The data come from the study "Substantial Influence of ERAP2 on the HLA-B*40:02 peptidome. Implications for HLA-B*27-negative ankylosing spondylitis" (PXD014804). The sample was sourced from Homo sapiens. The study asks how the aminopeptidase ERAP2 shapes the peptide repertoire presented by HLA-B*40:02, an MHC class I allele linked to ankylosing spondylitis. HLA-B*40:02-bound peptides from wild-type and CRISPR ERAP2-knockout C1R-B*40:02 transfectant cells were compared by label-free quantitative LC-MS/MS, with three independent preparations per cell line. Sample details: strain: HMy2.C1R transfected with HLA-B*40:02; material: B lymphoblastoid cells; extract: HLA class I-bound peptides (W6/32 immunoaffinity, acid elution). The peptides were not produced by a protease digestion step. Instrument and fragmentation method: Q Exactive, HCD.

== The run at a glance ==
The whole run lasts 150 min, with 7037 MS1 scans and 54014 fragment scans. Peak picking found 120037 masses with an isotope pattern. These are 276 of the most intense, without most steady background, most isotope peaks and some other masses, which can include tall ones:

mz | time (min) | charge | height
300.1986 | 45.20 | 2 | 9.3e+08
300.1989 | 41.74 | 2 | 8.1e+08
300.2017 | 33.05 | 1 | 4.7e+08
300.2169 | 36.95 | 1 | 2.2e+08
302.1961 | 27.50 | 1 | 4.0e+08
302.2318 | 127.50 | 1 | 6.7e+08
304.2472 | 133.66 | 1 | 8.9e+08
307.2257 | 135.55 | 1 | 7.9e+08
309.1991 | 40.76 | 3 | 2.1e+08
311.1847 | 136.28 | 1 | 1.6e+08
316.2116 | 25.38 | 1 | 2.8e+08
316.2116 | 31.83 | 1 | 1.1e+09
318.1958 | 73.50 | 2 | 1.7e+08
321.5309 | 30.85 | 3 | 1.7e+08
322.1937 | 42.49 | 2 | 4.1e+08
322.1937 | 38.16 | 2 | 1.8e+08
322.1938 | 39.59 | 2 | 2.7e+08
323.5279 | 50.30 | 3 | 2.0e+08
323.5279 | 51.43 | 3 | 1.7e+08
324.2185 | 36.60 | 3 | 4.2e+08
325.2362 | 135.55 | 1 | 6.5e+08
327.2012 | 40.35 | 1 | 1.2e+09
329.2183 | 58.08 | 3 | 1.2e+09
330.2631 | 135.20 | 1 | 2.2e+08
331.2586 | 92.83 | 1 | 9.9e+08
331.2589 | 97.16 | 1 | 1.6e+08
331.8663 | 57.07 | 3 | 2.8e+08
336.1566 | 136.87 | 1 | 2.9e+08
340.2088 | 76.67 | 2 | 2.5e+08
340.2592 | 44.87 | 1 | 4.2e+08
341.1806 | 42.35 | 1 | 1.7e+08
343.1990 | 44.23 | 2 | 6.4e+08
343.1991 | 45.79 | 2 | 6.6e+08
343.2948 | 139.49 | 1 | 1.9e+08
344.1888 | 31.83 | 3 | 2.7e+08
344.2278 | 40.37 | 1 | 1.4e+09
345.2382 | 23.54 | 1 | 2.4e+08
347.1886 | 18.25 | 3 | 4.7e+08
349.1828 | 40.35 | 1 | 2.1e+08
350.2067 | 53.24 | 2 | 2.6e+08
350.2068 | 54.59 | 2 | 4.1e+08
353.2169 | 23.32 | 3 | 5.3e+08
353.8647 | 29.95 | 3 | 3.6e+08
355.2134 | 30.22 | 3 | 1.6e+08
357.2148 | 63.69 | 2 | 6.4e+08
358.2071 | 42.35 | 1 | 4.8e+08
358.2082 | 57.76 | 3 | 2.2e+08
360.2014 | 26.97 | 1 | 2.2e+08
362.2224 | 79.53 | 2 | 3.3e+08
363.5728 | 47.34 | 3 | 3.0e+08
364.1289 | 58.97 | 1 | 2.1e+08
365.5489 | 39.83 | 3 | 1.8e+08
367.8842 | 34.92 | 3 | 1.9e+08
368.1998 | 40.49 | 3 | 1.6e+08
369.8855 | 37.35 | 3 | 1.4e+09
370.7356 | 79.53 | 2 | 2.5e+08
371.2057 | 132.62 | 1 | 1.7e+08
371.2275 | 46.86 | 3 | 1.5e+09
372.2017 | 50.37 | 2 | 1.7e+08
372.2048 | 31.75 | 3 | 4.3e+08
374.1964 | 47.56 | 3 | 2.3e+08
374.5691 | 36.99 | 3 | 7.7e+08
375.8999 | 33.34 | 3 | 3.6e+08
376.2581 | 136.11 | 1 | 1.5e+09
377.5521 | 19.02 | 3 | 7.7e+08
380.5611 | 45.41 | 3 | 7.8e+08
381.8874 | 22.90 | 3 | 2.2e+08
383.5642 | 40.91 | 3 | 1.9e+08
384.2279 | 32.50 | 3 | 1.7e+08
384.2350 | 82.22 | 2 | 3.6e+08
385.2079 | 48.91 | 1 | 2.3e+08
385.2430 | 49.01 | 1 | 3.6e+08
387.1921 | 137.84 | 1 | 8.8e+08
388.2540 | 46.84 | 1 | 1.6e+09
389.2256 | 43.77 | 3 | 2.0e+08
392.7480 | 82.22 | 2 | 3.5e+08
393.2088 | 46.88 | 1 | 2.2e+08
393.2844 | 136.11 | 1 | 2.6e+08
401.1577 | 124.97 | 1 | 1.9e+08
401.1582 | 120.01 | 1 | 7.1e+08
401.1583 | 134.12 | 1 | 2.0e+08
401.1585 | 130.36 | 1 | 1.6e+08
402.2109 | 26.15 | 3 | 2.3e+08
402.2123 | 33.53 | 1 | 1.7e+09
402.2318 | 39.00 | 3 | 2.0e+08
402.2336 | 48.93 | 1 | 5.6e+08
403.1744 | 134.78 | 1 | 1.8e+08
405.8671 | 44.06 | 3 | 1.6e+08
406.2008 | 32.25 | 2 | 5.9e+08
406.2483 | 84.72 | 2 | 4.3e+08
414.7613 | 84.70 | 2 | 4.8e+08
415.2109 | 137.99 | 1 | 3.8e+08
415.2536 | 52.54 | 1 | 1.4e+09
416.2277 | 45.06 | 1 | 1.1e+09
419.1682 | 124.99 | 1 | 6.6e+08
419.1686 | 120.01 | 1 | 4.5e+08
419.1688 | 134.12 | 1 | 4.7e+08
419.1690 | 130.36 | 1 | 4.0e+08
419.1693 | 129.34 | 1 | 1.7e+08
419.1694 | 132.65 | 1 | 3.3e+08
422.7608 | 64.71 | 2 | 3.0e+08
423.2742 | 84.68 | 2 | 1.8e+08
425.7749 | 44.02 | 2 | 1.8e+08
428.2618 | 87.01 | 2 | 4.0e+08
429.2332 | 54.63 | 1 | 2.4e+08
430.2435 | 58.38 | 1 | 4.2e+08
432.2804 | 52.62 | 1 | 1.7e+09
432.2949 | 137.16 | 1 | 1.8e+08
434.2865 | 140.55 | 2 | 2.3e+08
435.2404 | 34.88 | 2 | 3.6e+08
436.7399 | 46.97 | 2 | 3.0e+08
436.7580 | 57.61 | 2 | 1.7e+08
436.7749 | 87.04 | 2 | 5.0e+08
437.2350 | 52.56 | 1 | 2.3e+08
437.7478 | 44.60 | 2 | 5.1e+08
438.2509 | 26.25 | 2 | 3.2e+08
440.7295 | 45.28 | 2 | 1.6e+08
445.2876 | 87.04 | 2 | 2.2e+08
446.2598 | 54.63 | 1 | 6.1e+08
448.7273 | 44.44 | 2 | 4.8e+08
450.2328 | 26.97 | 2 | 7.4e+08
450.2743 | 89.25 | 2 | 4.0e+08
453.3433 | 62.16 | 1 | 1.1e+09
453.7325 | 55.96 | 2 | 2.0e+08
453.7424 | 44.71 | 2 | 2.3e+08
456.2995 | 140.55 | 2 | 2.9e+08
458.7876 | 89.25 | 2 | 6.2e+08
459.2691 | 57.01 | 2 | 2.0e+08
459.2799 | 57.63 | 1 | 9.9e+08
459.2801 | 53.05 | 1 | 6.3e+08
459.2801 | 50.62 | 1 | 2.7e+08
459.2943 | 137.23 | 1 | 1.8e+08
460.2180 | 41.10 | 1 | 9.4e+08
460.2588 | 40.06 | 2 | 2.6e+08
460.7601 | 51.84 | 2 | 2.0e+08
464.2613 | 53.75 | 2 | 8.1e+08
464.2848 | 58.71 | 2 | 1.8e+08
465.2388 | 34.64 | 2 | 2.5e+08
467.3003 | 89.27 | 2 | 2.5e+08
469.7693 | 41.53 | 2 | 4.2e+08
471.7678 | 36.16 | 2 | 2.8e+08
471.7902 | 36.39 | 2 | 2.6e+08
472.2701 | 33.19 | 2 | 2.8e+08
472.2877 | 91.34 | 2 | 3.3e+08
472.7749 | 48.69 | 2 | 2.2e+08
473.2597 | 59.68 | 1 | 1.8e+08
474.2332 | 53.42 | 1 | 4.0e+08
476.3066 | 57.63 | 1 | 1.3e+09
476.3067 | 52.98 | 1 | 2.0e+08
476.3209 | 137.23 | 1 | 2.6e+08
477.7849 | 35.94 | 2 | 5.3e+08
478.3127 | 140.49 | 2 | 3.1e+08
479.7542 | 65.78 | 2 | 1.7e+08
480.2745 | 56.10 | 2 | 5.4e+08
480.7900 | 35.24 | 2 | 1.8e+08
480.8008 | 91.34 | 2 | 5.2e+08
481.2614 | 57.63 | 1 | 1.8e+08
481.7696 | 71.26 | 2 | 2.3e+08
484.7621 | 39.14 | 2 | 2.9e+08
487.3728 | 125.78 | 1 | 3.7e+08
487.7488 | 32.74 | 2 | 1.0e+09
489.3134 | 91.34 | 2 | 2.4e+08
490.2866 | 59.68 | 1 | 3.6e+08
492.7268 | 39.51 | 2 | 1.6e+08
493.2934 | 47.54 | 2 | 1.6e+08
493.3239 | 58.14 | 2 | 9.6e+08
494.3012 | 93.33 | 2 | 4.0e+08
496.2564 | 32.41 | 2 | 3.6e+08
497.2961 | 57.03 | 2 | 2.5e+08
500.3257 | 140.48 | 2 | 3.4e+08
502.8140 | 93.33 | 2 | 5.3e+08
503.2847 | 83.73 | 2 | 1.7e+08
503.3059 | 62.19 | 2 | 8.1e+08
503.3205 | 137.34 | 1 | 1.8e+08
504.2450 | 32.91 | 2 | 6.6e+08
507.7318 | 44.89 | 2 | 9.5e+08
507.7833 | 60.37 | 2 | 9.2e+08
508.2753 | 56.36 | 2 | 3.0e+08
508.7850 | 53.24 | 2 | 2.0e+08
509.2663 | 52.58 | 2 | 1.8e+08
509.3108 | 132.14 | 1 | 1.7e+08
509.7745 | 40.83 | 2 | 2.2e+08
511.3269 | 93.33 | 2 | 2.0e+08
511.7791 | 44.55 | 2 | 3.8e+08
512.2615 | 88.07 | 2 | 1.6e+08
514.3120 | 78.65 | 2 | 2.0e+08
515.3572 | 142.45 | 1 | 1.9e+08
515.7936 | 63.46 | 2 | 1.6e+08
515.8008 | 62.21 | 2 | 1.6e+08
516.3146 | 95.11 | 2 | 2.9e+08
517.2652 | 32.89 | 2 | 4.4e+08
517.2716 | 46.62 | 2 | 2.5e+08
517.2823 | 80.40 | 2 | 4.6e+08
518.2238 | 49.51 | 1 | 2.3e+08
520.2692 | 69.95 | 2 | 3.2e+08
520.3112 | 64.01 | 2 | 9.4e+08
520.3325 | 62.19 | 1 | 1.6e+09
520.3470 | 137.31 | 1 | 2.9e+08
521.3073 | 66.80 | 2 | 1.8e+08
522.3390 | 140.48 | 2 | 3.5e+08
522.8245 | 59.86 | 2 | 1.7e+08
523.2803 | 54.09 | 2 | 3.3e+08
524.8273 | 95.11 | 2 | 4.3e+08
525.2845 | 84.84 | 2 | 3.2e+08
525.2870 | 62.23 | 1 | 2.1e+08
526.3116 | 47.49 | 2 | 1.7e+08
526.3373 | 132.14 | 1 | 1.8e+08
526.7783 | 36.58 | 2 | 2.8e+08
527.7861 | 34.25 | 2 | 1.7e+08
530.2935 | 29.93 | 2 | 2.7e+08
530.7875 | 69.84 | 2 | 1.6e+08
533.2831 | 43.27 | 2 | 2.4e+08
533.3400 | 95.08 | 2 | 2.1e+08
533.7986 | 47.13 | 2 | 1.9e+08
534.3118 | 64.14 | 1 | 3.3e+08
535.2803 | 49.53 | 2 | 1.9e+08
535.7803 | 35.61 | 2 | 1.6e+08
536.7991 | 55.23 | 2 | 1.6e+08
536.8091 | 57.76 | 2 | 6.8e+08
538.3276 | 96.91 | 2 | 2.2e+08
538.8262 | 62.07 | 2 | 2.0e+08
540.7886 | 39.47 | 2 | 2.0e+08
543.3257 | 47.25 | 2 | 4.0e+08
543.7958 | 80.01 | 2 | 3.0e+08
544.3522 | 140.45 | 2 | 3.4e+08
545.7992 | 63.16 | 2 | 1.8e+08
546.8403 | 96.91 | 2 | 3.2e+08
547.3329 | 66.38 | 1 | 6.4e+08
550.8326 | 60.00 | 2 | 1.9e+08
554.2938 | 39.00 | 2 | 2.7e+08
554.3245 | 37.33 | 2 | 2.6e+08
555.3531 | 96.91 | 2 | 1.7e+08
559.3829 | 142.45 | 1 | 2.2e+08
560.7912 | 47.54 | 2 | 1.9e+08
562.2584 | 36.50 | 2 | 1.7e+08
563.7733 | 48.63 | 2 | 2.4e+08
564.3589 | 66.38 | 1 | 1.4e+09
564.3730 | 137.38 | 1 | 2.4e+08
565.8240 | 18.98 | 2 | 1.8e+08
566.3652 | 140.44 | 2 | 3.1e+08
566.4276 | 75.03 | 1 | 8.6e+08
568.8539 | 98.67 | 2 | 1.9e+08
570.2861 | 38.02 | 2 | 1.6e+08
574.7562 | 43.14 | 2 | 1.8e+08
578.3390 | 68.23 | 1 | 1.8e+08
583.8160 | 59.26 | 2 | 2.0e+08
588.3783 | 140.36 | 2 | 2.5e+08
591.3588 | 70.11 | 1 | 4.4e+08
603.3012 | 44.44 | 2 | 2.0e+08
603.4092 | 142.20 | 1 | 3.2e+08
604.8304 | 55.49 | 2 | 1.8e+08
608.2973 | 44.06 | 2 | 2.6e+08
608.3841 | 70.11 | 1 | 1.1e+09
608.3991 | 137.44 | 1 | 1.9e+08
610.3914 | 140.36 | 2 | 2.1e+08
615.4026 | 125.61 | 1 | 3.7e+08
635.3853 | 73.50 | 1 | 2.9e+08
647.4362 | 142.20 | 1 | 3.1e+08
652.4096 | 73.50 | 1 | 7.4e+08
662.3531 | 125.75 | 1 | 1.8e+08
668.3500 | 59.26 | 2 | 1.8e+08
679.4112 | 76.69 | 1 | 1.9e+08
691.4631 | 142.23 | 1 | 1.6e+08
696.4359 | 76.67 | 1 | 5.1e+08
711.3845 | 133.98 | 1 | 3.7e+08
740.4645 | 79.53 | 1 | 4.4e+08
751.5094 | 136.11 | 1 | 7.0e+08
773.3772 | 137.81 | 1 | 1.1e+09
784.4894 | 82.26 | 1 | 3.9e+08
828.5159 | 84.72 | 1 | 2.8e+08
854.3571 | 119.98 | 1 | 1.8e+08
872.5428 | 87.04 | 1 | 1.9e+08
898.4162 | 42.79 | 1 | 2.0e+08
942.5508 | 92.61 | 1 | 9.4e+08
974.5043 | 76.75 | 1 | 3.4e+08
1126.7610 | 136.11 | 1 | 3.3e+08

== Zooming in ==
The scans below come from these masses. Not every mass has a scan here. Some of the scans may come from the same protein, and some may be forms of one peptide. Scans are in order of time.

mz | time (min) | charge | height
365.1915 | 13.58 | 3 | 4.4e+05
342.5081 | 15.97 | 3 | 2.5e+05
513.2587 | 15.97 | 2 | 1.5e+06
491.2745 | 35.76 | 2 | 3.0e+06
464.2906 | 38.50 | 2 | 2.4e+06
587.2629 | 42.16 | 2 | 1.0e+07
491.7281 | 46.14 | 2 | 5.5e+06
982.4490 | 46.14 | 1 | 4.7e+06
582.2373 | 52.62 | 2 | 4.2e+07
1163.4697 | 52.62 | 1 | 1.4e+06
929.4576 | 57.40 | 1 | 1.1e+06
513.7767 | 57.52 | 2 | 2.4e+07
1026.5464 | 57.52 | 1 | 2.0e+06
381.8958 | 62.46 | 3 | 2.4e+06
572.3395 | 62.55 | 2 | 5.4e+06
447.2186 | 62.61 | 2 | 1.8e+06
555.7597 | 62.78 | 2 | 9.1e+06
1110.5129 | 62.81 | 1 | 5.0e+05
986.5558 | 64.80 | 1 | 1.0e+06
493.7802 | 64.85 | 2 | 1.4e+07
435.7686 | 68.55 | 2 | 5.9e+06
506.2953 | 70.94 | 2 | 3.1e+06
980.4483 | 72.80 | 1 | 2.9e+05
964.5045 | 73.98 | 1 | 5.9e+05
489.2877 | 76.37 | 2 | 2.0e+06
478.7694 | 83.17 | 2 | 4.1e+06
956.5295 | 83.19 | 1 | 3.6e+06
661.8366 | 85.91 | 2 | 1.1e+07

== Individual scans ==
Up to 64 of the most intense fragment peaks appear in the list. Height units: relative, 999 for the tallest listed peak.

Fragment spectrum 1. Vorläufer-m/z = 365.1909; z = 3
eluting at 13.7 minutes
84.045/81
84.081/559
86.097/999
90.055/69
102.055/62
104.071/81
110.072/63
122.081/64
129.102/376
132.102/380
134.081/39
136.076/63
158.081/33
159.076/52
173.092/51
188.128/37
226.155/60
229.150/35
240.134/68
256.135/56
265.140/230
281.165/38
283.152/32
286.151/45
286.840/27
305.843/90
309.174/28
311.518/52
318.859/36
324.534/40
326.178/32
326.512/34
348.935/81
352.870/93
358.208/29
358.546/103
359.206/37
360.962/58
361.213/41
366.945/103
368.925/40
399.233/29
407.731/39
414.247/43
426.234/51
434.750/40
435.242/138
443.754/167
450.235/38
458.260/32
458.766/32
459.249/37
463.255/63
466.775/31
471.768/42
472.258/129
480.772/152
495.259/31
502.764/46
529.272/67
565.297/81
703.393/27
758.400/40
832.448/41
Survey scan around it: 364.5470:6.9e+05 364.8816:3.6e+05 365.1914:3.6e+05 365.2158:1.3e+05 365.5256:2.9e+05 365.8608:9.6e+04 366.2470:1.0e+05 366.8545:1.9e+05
Possible sequences:
#1 REKDPKYSA	probable
From: Transmembrane protein 205 (TMEM205, Q6UW68)
Peaks accounted for:
84.045  imm E-H2O
84.081  imm K-NH3
90.055  y1
102.055  imm E
136.076  imm Y
159.076  y2-H2O
256.135  b4-H2O 2+
265.140  b4 2+
283.152  y5 2+
286.151  b2
414.247  b3
450.235  y4-H2O
459.249  b7 2+
502.764  b8 2+
529.272  b4
565.297  y5

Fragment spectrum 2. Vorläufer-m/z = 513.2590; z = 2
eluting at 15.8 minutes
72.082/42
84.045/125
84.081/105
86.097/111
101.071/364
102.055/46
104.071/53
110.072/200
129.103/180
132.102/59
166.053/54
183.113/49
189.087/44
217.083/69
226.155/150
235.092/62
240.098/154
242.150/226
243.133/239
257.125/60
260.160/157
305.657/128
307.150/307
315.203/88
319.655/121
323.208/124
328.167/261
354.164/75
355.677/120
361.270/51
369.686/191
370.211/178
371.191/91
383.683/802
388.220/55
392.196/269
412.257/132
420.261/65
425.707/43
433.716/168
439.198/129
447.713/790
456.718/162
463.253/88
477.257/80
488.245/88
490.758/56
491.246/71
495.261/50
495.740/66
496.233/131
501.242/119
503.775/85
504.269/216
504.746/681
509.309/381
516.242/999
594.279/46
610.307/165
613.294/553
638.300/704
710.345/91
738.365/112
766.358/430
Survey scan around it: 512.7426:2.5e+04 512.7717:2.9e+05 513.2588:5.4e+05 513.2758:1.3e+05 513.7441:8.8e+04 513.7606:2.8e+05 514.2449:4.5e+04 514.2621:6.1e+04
Possible sequences:
#1 REGGTHQQL	secure
From: Antigen peptide transporter 1 (TAP1, Q03518)
Peaks accounted for:
84.045  imm E-H2O
86.097  imm L/I
101.071  imm Q
102.055  imm E
110.072  imm H
132.102  y1
242.150  y2-H2O
243.133  y2-NH3
260.160  y2
319.655  b6 2+
370.211  y3-H2O
371.191  y3-NH3
383.683  b7 2+
388.220  y3
439.198  b8-NH3 2+
447.713  b8 2+
501.242  b5
504.746  precursor-NH3 2+
610.307  a6
638.300  b6
738.365  a7
766.358  b7
Likely also present: RETEPPPKA [z=2] - y3 315.203, y4 412.257, y5 509.309, b4 516.242, b5 613.294, b6 710.345

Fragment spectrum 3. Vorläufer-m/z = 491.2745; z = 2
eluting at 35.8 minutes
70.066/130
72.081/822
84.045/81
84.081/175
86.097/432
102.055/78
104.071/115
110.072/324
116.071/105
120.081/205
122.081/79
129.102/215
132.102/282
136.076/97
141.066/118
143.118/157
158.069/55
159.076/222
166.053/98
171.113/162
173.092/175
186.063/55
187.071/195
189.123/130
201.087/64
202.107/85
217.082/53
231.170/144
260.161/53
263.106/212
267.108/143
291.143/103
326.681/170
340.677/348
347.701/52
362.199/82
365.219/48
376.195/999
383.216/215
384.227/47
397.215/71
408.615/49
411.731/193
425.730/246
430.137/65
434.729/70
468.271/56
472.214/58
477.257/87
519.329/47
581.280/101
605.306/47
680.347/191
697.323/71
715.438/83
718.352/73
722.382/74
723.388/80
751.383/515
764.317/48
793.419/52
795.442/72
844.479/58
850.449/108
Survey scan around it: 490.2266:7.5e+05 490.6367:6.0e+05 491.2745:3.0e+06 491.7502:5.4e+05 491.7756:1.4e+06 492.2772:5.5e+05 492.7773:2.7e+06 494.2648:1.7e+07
Possible sequences:
#1 HEVKEVAGI	secure
From: Cleavage and polyadenylation specificity factor subunit 3 (CPSF3, Q9UKF6)
Peaks accounted for:
72.081  imm V
84.045  imm E-H2O
84.081  imm K-NH3
86.097  imm L/I
102.055  imm E
110.072  imm H
132.102  y1
171.113  y2-H2O
189.123  y2
260.161  y3
267.108  b2
397.215  b7 2+
425.730  b8 2+
605.306  b5-H2O
715.438  y7
722.382  b6
793.419  b7
844.479  y8
850.449  b8

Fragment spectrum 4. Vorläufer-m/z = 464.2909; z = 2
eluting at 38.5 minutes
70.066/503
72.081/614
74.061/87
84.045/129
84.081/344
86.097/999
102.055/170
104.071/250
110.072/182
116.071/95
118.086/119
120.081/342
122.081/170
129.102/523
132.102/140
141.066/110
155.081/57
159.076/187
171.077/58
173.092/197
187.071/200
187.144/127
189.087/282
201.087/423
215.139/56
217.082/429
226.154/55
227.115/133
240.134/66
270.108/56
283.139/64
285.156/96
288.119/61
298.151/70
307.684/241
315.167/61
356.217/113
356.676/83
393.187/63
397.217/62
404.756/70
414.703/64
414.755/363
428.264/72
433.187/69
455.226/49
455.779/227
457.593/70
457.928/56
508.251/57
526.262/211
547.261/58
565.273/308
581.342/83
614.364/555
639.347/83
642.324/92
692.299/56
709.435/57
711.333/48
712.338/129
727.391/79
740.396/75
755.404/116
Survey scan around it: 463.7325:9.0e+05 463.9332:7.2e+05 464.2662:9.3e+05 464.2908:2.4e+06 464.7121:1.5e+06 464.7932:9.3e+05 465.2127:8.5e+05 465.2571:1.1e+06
Possible sequences: not identified

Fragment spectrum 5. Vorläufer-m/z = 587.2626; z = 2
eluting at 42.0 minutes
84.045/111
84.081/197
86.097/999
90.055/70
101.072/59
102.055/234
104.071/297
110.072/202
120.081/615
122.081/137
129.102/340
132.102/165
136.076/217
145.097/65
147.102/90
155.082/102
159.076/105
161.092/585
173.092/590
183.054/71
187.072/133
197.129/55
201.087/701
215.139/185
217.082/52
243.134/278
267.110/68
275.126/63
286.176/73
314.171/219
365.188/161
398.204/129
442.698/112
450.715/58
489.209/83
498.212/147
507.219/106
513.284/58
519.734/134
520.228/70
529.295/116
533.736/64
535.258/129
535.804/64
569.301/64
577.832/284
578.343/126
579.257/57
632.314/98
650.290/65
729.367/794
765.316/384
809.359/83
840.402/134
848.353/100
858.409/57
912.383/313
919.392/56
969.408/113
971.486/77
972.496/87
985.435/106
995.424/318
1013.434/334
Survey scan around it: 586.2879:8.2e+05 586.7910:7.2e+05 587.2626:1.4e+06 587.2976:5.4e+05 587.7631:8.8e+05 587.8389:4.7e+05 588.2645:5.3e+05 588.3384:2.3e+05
Possible sequences:
#1 GEYRGSDFTAA	probable
From: Mitochondrial import receptor subunit TOM40 homolog (TOMM40, O96008)
Peaks accounted for:
84.045  imm E-H2O
90.055  y1
102.055  imm E
120.081  imm F
136.076  imm Y
159.076  a2
161.092  y2
187.072  b2
489.209  b4-NH3
498.212  b9-H2O 2+
507.219  b9 2+
533.736  b10-H2O 2+
650.290  b6
765.316  b7
912.383  b8
985.435  a9
995.424  b9-H2O
1013.434  b9
Likely also present: AEIEPPHHEL [z=2] - y1 132.102, b2 201.087, b3 314.171, y3 398.204, y5 632.314, y6 729.367, y7 858.409

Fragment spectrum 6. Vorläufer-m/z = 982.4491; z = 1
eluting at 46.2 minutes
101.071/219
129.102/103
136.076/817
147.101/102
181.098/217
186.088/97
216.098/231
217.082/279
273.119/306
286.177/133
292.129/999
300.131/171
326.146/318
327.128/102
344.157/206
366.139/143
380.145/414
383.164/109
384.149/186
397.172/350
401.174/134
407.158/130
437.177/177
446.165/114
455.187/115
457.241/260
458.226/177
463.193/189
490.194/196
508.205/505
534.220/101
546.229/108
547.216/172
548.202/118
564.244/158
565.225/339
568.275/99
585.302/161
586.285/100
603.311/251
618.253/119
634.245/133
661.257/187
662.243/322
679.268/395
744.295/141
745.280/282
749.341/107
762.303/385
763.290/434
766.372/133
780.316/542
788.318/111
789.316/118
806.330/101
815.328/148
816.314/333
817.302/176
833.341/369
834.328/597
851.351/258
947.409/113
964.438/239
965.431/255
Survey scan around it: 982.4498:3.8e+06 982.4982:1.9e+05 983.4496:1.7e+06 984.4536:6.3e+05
Possible sequences:
#1 TDYQGNTAL	secure
From: Ankyrin repeat domain-containing protein 46 (ANKRD46, Q86W74)
Peaks accounted for:
101.071  imm Q
136.076  imm Y
186.088  internal QG
216.098  internal NT
217.082  b2
273.119  internal GNT
286.177  y3-H2O
292.129  internal YQ
300.131  internal QGN
344.157  internal GNTA
380.145  b3
407.158  internal DYQ
457.241  y5-H2O
458.226  y5-NH3
463.193  internal YQGN
490.194  b4-H2O
508.205  b4
547.216  b5-H2O
548.202  b5-NH3
565.225  b5
585.302  y6-H2O
586.285  y6-NH3
603.311  y6
661.257  b6-H2O
662.243  b6-NH3
679.268  b6
749.341  y7-NH3
762.303  b7-H2O
763.290  b7-NH3
766.372  y7
780.316  b7
833.341  b8-H2O
834.328  b8-NH3
851.351  b8
964.438  precursor-H2O

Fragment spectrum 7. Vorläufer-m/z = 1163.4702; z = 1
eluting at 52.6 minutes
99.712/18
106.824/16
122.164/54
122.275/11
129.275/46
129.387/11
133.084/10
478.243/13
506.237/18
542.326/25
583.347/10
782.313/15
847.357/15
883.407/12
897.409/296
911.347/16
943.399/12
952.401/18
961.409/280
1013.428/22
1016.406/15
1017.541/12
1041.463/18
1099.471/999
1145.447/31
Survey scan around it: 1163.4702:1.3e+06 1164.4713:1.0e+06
Possible sequences:
#1 SDFRM[Oxidation]EESF	secure
From: Lamina-associated polypeptide 2, isoforms beta/gamma (TMPO, P42167)
Peaks accounted for:
478.243  a4
506.237  b4
782.313  b6
847.357  b7-CH4SO
897.409  y7-CH4SO
911.347  b7
943.399  y7-H2O
961.409  y7
1099.471  precursor-CH4SO
1145.447  precursor-H2O

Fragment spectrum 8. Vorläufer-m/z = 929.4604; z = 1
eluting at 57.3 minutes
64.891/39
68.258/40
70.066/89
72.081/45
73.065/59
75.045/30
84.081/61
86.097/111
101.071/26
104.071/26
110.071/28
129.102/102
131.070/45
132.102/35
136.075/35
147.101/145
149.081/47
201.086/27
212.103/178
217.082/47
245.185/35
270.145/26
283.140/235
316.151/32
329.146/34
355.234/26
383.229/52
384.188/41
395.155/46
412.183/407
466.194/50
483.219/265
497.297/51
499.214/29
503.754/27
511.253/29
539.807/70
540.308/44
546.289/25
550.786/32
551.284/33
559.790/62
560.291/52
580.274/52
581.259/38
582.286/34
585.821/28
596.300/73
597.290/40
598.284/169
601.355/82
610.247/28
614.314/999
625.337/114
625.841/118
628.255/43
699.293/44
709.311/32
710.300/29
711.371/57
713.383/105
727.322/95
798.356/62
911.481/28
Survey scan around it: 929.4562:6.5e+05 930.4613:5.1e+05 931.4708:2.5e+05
Possible sequences:
#1 SEVPNAEAL	secure
From: Myosin-IIIb (MYO3B, Q8WXR4)
Peaks accounted for:
70.066  imm P
72.081  imm V
86.097  imm L/I
132.102  y1
217.082  b2
283.140  internal PNA
316.151  b3
412.183  internal PNAE
483.219  internal PNAEA
580.274  b6-H2O
581.259  b6-NH3
596.300  y6-H2O
597.290  y6-NH3
598.284  b6
614.314  y6
709.311  b7-H2O
710.300  b7-NH3
713.383  y7
727.322  b7
798.356  b8

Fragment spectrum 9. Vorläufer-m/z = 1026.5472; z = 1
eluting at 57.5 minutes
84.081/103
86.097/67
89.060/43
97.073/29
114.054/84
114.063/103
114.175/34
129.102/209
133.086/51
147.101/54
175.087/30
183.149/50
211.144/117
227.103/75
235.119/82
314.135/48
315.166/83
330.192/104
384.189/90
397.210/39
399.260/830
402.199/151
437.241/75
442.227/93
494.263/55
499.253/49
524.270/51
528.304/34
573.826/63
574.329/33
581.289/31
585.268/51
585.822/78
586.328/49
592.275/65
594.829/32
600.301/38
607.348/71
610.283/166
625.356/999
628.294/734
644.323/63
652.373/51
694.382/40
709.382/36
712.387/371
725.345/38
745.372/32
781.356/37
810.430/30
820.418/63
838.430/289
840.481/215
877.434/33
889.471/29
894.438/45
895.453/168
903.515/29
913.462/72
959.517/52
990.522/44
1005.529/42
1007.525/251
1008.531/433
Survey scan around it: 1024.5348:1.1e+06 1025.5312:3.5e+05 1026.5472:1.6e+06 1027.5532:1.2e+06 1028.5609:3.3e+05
Possible sequences:
#1 GEKSPEPLGL	secure
From: Serine/threonine-protein phosphatase 6 regulatory subunit 1 (PPP6R1, Q9UPN7)
Peaks accounted for:
84.081  imm K-NH3
86.097  imm L/I
183.149  internal PL-CO
211.144  internal PL
227.103  internal PE
314.135  internal SPE
315.166  b3
397.210  internal EPLG
399.260  y4
402.199  b4
437.241  internal PEPL
442.227  internal EKSP
494.263  internal PEPLG
499.253  b5
528.304  y5
600.301  a6
607.348  y6-H2O
610.283  b6-H2O
625.356  y6
628.294  b6
694.382  y7-H2O
712.387  y7
725.345  b7
810.430  a8
820.418  b8-H2O
838.430  b8
840.481  y8
877.434  b9-H2O
895.453  b9
1008.531  precursor-H2O

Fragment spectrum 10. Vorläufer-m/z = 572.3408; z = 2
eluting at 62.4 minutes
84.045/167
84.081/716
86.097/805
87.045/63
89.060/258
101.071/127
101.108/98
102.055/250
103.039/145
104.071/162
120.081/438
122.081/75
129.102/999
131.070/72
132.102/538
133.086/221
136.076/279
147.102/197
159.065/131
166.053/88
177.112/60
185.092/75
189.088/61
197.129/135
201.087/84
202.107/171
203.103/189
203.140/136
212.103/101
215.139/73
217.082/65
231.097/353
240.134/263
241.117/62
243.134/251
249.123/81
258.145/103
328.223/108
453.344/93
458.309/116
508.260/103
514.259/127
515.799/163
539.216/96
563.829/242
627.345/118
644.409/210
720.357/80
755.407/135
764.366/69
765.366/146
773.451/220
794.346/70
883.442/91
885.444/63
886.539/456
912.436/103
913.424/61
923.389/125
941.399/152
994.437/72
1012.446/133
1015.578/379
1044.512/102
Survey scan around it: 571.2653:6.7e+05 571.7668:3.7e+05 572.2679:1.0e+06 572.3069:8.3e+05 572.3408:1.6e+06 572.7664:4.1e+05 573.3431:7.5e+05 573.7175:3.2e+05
Possible sequences:
#1 KELESVGIRL	secure
From: Developmentally-regulated GTP-binding protein 2 (DRG2, P55039)
Peaks accounted for:
84.045  imm E-H2O
84.081  imm K-NH3
86.097  imm L/I
101.108  a1
102.055  imm E
132.102  y1
240.134  b2-H2O
241.117  b2-NH3
258.145  b2
458.309  y4
563.829  precursor-NH3 2+
644.409  y6
773.451  y7
886.539  y8
1015.578  y9

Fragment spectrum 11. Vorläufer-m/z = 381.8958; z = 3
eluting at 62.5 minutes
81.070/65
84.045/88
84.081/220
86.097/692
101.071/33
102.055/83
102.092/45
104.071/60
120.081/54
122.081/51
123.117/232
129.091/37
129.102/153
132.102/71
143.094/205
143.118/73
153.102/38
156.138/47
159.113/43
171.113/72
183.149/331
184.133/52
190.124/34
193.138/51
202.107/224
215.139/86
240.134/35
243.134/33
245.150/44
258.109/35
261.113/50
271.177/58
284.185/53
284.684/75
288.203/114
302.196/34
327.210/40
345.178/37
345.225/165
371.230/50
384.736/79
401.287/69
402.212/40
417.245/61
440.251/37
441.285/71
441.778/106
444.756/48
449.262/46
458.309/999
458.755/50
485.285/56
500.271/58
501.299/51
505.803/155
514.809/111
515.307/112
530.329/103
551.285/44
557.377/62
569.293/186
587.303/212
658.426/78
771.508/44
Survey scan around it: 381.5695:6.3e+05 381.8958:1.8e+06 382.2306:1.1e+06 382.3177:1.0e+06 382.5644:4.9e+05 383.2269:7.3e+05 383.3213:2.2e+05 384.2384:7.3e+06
Possible sequences:
#1 KELESVGIRL	secure
From: Developmentally-regulated GTP-binding protein 2 (DRG2, P55039)
Peaks accounted for:
84.045  imm E-H2O
84.081  imm K-NH3
86.097  imm L/I
102.055  imm E
132.102  y1
240.134  b2-H2O
271.177  y2-NH3
288.203  y2
371.230  b3
401.287  y3
441.285  y4-NH3
458.309  y4
500.271  b4
557.377  y5
569.293  b5-H2O
587.303  b5

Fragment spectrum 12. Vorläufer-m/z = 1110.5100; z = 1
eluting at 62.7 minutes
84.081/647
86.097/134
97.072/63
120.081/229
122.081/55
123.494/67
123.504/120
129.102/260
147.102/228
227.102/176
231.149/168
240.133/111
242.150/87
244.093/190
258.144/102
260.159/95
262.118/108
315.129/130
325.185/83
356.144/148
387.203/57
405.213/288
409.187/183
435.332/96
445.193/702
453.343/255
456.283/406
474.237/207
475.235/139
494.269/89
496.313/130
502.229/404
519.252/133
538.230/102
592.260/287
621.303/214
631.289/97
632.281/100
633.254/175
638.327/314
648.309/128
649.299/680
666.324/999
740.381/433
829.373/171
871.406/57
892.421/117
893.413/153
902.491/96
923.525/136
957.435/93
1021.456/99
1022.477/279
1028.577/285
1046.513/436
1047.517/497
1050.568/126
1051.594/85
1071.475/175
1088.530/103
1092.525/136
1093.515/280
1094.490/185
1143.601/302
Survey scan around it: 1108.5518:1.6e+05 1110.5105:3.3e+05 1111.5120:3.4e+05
Possible sequences:
#1 KEFNFPEEA	secure
From: Serine/threonine-protein phosphatase 6 regulatory subunit 1 (PPP6R1, Q9UPN7)
Peaks accounted for:
84.081  imm K-NH3
120.081  imm F
258.144  b2
356.144  internal PEE
405.213  b3
409.187  internal FNF
445.193  y4
502.229  b4-NH3
519.252  b4
538.230  internal EFNF
592.260  y5
638.327  a5
648.309  b5-H2O
649.299  b5-NH3
666.324  b5
892.421  b7
1021.456  b8

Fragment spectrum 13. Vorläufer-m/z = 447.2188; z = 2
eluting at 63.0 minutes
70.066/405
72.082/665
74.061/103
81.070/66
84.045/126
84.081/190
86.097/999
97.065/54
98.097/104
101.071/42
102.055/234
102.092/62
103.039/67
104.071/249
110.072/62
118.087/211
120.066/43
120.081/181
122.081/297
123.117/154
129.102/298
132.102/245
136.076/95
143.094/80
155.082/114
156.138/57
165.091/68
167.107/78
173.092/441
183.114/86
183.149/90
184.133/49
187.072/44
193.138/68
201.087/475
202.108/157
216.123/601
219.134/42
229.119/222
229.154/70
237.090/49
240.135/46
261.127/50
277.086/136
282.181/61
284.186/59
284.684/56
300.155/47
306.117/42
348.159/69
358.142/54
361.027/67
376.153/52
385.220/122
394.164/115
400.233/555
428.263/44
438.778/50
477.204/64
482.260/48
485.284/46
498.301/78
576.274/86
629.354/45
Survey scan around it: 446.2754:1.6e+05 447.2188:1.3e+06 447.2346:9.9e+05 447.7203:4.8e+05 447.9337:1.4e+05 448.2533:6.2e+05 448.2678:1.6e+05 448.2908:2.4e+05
Possible sequences:
#1 AEVSLM[Oxidation]EV	probable
From: FACT complex subunit SSRP1 (SSRP1, Q08945)
Peaks accounted for:
72.082  imm V
84.045  imm E-H2O
86.097  imm L/I
102.055  imm E
118.087  y1
173.092  a2
201.087  b2
229.119  y2-H2O
300.155  b3
348.159  internal SLM[Oxidation]
376.153  y3-H2O
394.164  y3
477.204  internal SLM[Oxidation]E
482.260  b5-H2O
576.274  y5-H2O
629.354  y6-CH4SO

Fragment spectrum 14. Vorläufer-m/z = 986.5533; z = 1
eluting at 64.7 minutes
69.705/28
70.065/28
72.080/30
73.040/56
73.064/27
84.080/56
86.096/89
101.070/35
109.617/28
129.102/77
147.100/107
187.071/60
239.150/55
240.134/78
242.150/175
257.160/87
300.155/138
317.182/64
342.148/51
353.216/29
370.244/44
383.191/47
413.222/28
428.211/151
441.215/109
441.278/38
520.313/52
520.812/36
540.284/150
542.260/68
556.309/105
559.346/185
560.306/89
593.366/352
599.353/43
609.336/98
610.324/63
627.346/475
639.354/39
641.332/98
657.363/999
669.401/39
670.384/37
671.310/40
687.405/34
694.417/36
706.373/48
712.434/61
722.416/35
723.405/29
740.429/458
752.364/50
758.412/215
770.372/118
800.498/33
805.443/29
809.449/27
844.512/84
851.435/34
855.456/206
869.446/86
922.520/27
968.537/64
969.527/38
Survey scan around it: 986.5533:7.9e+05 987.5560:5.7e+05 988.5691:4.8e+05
Possible sequences:
#1 GELQKAIDL	secure
From: Putative protein FAM10A5 (ST13P5, Q8NFI4) (or a close relative)
Peaks accounted for:
84.080  imm K-NH3
86.096  imm L/I
101.070  imm Q
187.071  b2
300.155  b3
370.244  internal LQK
428.211  b4
556.309  b5
559.346  y5
599.353  a6
609.336  b6-H2O
610.324  b6-NH3
627.346  b6
670.384  y6-NH3
687.405  y6
712.434  a7
722.416  b7-H2O
723.405  b7-NH3
740.429  b7
855.456  b8
968.537  precursor-H2O
969.527  precursor-NH3
Likely also present: VETPPM[Oxidation]VVV [z=1] - y6 657.363, b6 671.310, y7 758.412, b7 770.372, b8 869.446

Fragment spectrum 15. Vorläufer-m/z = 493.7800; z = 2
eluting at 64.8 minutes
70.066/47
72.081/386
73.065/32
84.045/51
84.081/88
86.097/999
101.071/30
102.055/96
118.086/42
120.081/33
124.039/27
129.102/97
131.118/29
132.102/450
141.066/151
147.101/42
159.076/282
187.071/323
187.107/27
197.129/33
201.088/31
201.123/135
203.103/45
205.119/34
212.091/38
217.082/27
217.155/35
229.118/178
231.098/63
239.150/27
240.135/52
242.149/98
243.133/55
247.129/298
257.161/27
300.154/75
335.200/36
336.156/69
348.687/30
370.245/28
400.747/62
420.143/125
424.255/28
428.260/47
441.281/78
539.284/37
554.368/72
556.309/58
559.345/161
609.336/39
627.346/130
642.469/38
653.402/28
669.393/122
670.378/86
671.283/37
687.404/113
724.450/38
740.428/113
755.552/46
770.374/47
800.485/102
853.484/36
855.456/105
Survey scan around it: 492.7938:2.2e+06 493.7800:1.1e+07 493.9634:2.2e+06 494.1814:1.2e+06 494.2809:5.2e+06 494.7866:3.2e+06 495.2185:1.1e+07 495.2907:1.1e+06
Same neutral mass as scan 14, at another charge and at about the same time. The peaks in common include scan 14's b2, b3, b5, b6, b7, b8, y5 and y6.
Possible sequences:
#1 GELQKAIDL	secure
From: Putative protein FAM10A5 (ST13P5, Q8NFI4) (or a close relative)
Peaks accounted for:
84.045  imm E-H2O
84.081  imm K-NH3
86.097  imm L/I
101.071  imm Q
102.055  imm E
132.102  y1
159.076  a2
187.071  b2
229.118  y2-H2O
242.149  internal LQ
243.133  internal EL
247.129  y2
257.161  internal QK
300.154  b3
335.200  y6-H2O 2+
370.245  internal LQK
400.747  y7 2+
441.281  internal LQKA
539.284  b5-NH3
556.309  b5
559.345  y5
609.336  b6-H2O
627.346  b6
669.393  y6-H2O
670.378  y6-NH3
687.404  y6
740.428  b7
800.485  y7
855.456  b8

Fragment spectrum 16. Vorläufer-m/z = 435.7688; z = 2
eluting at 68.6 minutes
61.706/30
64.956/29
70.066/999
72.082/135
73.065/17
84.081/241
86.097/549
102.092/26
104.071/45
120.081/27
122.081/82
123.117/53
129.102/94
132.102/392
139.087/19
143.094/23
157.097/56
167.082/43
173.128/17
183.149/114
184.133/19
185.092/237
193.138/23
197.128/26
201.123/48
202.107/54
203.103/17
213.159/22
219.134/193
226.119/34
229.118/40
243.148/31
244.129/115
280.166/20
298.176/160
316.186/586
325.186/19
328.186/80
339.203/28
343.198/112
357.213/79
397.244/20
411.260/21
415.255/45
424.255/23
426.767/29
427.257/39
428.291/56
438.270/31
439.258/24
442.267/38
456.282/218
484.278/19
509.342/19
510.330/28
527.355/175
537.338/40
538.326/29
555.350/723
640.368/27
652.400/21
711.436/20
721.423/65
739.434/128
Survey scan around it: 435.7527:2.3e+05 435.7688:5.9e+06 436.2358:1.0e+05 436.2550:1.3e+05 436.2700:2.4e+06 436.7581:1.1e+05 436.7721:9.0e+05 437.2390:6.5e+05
Possible sequences:
#1 KDIVVPSL	secure
From: Exocyst complex component 3 (EXOC3, O60645)
Peaks accounted for:
70.066  imm P
72.082  imm V
84.081  imm K-NH3
86.097  imm L/I
132.102  y1
157.097  internal PS-CO
167.082  internal PS-H2O
185.092  internal PS
197.128  internal VP
201.123  y2-H2O
213.159  internal IV
219.134  y2
226.119  b2-H2O
229.118  internal DI
244.129  b2
298.176  y3-H2O
316.186  y3
328.186  internal DIV
339.203  b3-H2O
357.213  b3
397.244  y4-H2O
415.255  y4
426.767  precursor-H2O 2+
427.257  precursor-NH3 2+
438.270  b4-H2O
439.258  b4-NH3
456.282  b4
527.355  a5
537.338  b5-H2O
538.326  b5-NH3
555.350  b5
652.400  b6
711.436  a7
721.423  b7-H2O
739.434  b7

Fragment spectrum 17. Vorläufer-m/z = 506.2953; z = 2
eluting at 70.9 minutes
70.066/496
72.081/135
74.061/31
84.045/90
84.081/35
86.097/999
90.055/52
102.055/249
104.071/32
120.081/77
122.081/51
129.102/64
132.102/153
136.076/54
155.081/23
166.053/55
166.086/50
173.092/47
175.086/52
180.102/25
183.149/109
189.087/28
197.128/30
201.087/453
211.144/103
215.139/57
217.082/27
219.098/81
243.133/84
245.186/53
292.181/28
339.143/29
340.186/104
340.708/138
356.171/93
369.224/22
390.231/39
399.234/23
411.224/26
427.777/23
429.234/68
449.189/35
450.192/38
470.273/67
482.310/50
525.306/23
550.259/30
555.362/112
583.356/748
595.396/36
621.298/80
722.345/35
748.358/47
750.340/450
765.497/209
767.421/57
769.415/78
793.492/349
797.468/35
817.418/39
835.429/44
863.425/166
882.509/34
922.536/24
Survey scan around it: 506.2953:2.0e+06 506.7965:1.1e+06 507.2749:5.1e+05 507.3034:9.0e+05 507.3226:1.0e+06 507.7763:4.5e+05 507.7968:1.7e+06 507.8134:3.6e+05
Possible sequences:
#1 REIALPIEA	secure
From: Rho GTPase-activating protein 17 (ARHGAP17, Q68EM7) (or a close relative)
Peaks accounted for:
70.066  imm P
84.045  imm E-H2O
86.097  imm L/I
90.055  y1
102.055  imm E
183.149  internal LP-CO
201.087  y2-H2O
211.144  internal LP
215.139  internal EI-CO
219.098  y2
243.133  internal EI
292.181  b5 2+
340.186  internal PIE
340.708  b6 2+
399.234  b3
411.224  y4-H2O
429.234  y4
470.273  b4
555.362  a5
583.356  b5
765.497  a7
793.492  b7
922.536  b8

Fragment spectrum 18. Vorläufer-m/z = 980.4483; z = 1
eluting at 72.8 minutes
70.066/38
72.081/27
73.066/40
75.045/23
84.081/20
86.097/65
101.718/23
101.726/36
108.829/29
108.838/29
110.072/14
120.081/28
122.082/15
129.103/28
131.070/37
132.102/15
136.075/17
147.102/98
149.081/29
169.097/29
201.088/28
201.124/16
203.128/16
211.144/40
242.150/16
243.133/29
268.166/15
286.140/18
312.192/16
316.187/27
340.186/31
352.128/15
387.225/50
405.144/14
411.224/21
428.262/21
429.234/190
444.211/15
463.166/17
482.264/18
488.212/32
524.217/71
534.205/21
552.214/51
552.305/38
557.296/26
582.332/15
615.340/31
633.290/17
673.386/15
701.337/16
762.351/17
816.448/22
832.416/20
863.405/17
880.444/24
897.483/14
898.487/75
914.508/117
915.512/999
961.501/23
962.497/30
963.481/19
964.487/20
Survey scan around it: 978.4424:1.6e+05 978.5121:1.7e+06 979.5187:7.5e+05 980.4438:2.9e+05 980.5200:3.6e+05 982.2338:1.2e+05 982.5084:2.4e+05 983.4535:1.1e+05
Possible sequences:
#1 AEM[Oxidation]GFPLEA	probable
From: Ubiquitin carboxyl-terminal hydrolase 13 (USP13, Q92995)
Peaks accounted for:
70.066  imm P
86.097  imm L/I
120.081  imm F
201.088  b2
405.144  b4
411.224  y4-H2O
429.234  y4
488.212  b5-CH4SO
524.217  a5
534.205  b5-H2O
552.214  b5
762.351  b7

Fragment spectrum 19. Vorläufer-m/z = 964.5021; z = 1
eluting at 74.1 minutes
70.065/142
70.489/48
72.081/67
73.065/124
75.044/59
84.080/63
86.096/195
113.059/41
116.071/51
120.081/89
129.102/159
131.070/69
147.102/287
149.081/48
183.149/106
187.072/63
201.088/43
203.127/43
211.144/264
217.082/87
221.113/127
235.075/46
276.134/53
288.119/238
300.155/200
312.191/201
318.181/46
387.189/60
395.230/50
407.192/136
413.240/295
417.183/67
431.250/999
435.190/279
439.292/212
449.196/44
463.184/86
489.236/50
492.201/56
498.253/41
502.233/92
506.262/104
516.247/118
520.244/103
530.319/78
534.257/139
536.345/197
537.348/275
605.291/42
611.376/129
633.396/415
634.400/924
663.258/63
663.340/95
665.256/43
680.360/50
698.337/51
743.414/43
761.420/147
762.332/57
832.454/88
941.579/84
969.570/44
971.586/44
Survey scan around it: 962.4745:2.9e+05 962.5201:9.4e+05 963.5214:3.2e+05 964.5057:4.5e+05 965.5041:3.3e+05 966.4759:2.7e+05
Possible sequences:
#1 SEAFVPLTT	secure
From: Rho GTPase-activating protein 17 (ARHGAP17, Q68EM7)
Peaks accounted for:
70.065  imm P
72.081  imm V
86.096  imm L/I
120.081  imm F
217.082  b2
221.113  y2
288.119  b3
312.191  internal PLT
318.181  internal AFV
407.192  a4
413.240  y4-H2O
431.250  y4
435.190  b4
506.262  a5
516.247  b5-H2O
530.319  y5
534.257  b5

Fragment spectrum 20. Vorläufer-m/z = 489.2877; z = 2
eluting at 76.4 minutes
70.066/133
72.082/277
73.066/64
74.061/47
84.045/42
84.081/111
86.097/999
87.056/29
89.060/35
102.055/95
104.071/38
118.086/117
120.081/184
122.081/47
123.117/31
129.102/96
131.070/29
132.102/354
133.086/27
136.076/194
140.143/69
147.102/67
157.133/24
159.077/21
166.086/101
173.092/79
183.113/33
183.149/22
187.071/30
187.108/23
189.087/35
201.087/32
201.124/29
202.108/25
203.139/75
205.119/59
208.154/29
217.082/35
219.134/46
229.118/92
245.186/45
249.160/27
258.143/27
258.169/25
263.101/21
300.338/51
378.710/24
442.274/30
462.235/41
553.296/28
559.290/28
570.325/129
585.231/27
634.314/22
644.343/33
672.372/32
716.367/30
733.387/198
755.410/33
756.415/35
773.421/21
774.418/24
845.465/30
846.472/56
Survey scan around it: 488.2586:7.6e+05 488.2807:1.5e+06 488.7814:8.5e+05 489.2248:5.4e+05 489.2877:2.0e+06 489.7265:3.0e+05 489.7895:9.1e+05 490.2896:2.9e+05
Possible sequences:
#1 KEIAQYLL	secure
From: Protein fem-1 homolog C (FEM1C, Q96JP0)
Peaks accounted for:
84.045  imm E-H2O
84.081  imm K-NH3
86.097  imm L/I
102.055  imm E
132.102  y1
136.076  imm Y
245.186  y2
258.143  b2
553.296  b5-NH3
570.325  b5
716.367  b6-NH3
733.387  b6
846.472  b7

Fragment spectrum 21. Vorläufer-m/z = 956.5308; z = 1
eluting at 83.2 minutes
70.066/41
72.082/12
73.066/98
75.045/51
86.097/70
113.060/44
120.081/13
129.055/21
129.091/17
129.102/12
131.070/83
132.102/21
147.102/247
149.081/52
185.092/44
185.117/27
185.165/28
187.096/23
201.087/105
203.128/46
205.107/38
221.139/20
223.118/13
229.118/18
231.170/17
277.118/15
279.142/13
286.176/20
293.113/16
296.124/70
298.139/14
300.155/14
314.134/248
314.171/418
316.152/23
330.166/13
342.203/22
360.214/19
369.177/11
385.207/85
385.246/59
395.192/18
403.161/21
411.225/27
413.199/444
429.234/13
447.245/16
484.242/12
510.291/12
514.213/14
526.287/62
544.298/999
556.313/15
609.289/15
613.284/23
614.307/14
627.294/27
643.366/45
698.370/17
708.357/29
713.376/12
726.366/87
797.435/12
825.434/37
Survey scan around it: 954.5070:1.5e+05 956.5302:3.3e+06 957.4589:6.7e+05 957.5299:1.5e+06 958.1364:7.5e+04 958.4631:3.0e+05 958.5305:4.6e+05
Possible sequences:
#1 AELVPSEVL	secure
From: V-type proton ATPase 116 kDa subunit a 3 (TCIRG1, Q13488)
Peaks accounted for:
70.066  imm P
72.082  imm V
86.097  imm L/I
132.102  y1
185.092  internal PS
201.087  b2
229.118  internal EV
231.170  y2
286.176  a3
296.124  internal PSE-H2O
298.139  internal SEV-H2O
314.134  internal PSE
314.171  b3
316.152  internal SEV
342.203  y3-H2O
360.214  y3
429.234  y4-H2O
447.245  y4
510.291  b5
526.287  y5-H2O
544.298  y5
643.366  y6
698.370  a7
708.357  b7-H2O
726.366  b7
797.435  a8
825.434  b8

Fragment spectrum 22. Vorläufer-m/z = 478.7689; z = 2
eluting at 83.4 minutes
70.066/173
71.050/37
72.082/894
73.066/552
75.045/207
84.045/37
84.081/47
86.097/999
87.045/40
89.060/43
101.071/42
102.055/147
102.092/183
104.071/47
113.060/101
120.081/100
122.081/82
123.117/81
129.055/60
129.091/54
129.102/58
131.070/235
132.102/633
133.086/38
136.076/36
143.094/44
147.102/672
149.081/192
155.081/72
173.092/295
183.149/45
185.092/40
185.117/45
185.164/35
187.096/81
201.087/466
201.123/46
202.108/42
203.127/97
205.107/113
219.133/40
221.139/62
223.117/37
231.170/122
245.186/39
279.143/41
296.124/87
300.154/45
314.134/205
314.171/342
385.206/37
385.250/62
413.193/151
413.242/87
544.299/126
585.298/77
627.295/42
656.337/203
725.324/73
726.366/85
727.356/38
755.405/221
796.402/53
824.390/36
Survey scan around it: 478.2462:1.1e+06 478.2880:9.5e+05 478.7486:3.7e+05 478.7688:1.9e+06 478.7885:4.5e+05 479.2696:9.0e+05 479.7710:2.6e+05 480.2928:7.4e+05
Same neutral mass as scan 21, in a different charge state and at about the same time. Shared peaks include scan 21's b2, b3, b7, y1, y2 and y5.
Possible sequences:
#1 AELVPSEVL	probable
From: V-type proton ATPase 116 kDa subunit a 3 (TCIRG1, Q13488)
Peaks accounted for:
70.066  imm P
72.082  imm V
84.045  imm E-H2O
86.097  imm L/I
102.055  imm E
132.102  y1
173.092  a2
185.092  internal PS
201.087  b2
231.170  y2
296.124  internal PSE-H2O
314.134  internal PSE
314.171  b3
413.242  b4
544.299  y5
726.366  b7

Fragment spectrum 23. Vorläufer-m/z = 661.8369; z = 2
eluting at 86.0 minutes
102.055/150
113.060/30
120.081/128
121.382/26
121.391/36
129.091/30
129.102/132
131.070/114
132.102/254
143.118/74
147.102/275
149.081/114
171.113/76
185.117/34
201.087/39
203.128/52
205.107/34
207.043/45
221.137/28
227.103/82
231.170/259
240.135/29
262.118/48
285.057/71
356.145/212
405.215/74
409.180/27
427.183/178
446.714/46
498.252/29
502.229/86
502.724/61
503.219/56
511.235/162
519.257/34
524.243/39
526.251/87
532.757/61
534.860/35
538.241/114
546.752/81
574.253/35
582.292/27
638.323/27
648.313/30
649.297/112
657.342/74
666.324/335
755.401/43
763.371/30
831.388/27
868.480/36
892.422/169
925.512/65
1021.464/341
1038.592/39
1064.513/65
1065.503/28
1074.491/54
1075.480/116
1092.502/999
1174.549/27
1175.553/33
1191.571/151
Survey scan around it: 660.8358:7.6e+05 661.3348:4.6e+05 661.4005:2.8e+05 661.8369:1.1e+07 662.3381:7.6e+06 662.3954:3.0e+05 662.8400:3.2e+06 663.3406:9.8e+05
Compared with scan 12, this peptide measures about 212.16 Da heavier. Recurring here: that scan's b3, b4, b5, b7 and b8. Moved by the same mass: scan 12's y4 to 657.342 (y6 here).
Possible sequences:
#1 KEFNFPEEAVL	secure
From: Serine/threonine-protein phosphatase 6 regulatory subunit 1 (PPP6R1, Q9UPN7)
Peaks accounted for:
102.055  imm E
120.081  imm F
132.102  y1
143.118  internal AV-CO
171.113  internal AV
201.087  internal EA
227.103  internal PE
231.170  y2
240.135  b2-H2O
262.118  internal FN
356.145  internal PEE
405.215  b3
427.183  internal PEEA
446.714  b7 2+
502.229  b4-NH3
502.724  b8-NH3 2+
511.235  b8 2+
519.257  b4
526.251  internal PEEAV
538.241  b9-NH3 2+
546.752  b9 2+
648.313  b5-H2O
649.297  b5-NH3
657.342  y6
666.324  b5
763.371  b6
892.422  b7
1021.464  b8
1064.513  a9
1074.491  b9-H2O
1075.480  b9-NH3
1092.502  b9
1174.549  b10-NH3
1175.553  b10-NH3 13C
1191.571  b10

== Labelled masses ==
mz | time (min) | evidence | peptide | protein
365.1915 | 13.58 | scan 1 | REKDPKYSA | TMEM205
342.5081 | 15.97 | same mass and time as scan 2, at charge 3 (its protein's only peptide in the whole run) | REGGTHQQL | TAP1 (rests on one peptide)
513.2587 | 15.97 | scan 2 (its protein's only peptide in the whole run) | REGGTHQQL | TAP1 (rests on one peptide)
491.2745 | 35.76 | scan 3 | HEVKEVAGI | CPSF3
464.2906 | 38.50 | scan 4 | unknown | -
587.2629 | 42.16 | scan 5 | GEYRGSDFTAA | TOMM40
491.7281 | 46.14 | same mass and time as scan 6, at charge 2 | TDYQGNTAL | ANKRD46
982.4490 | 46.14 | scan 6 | TDYQGNTAL | ANKRD46
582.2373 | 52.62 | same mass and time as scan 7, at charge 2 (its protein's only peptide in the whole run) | SDFRM[Oxidation]EESF | TMPO (rests on one peptide)
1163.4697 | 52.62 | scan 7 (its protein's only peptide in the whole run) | SDFRM[Oxidation]EESF | TMPO (rests on one peptide)
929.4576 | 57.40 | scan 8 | SEVPNAEAL | MYO3B
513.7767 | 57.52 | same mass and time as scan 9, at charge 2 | GEKSPEPLGL | PPP6R1
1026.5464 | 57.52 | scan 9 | GEKSPEPLGL | PPP6R1
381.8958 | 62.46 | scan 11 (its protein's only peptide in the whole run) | KELESVGIRL | DRG2 (rests on one peptide)
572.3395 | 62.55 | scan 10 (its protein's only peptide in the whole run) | KELESVGIRL | DRG2 (rests on one peptide)
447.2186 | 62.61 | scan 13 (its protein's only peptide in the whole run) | AEVSLM[Oxidation]EV | SSRP1 (rests on one peptide)
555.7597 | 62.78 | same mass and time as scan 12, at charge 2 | KEFNFPEEA | PPP6R1
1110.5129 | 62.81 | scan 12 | KEFNFPEEA | PPP6R1
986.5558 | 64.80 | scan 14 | GELQKAIDL | ST13P5 (or a close relative)
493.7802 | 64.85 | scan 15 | GELQKAIDL | ST13P5 (or a close relative)
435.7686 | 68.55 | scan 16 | KDIVVPSL | EXOC3
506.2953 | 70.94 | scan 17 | REIALPIEA | ARHGAP17 (or a close relative)
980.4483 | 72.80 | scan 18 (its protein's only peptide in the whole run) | AEM[Oxidation]GFPLEA | USP13 (rests on one peptide)
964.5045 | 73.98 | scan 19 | SEAFVPLTT | ARHGAP17
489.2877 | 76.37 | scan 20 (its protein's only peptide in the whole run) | KEIAQYLL | FEM1C (rests on one peptide)
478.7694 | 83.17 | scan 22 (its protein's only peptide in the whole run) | AELVPSEVL | TCIRG1 (rests on one peptide)
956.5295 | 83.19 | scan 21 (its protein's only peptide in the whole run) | AELVPSEVL | TCIRG1 (rests on one peptide)
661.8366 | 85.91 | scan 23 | KEFNFPEEAVL | PPP6R1

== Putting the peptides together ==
- Scans 9, 12 and 23: 3 peptides of Serine/threonine-protein phosphatase 6 regulatory subunit 1 (PPP6R1, Q9UPN7). These scans cover residues 539-549 and 843-852 of its 881 residues.
- Scans 17 and 19: 2 peptides of Rho GTPase-activating protein 17 (ARHGAP17, Q68EM7). These scans cover residues 263-271 and 451-459 of its 881 residues. 1 of the peptides could also come from a close relative.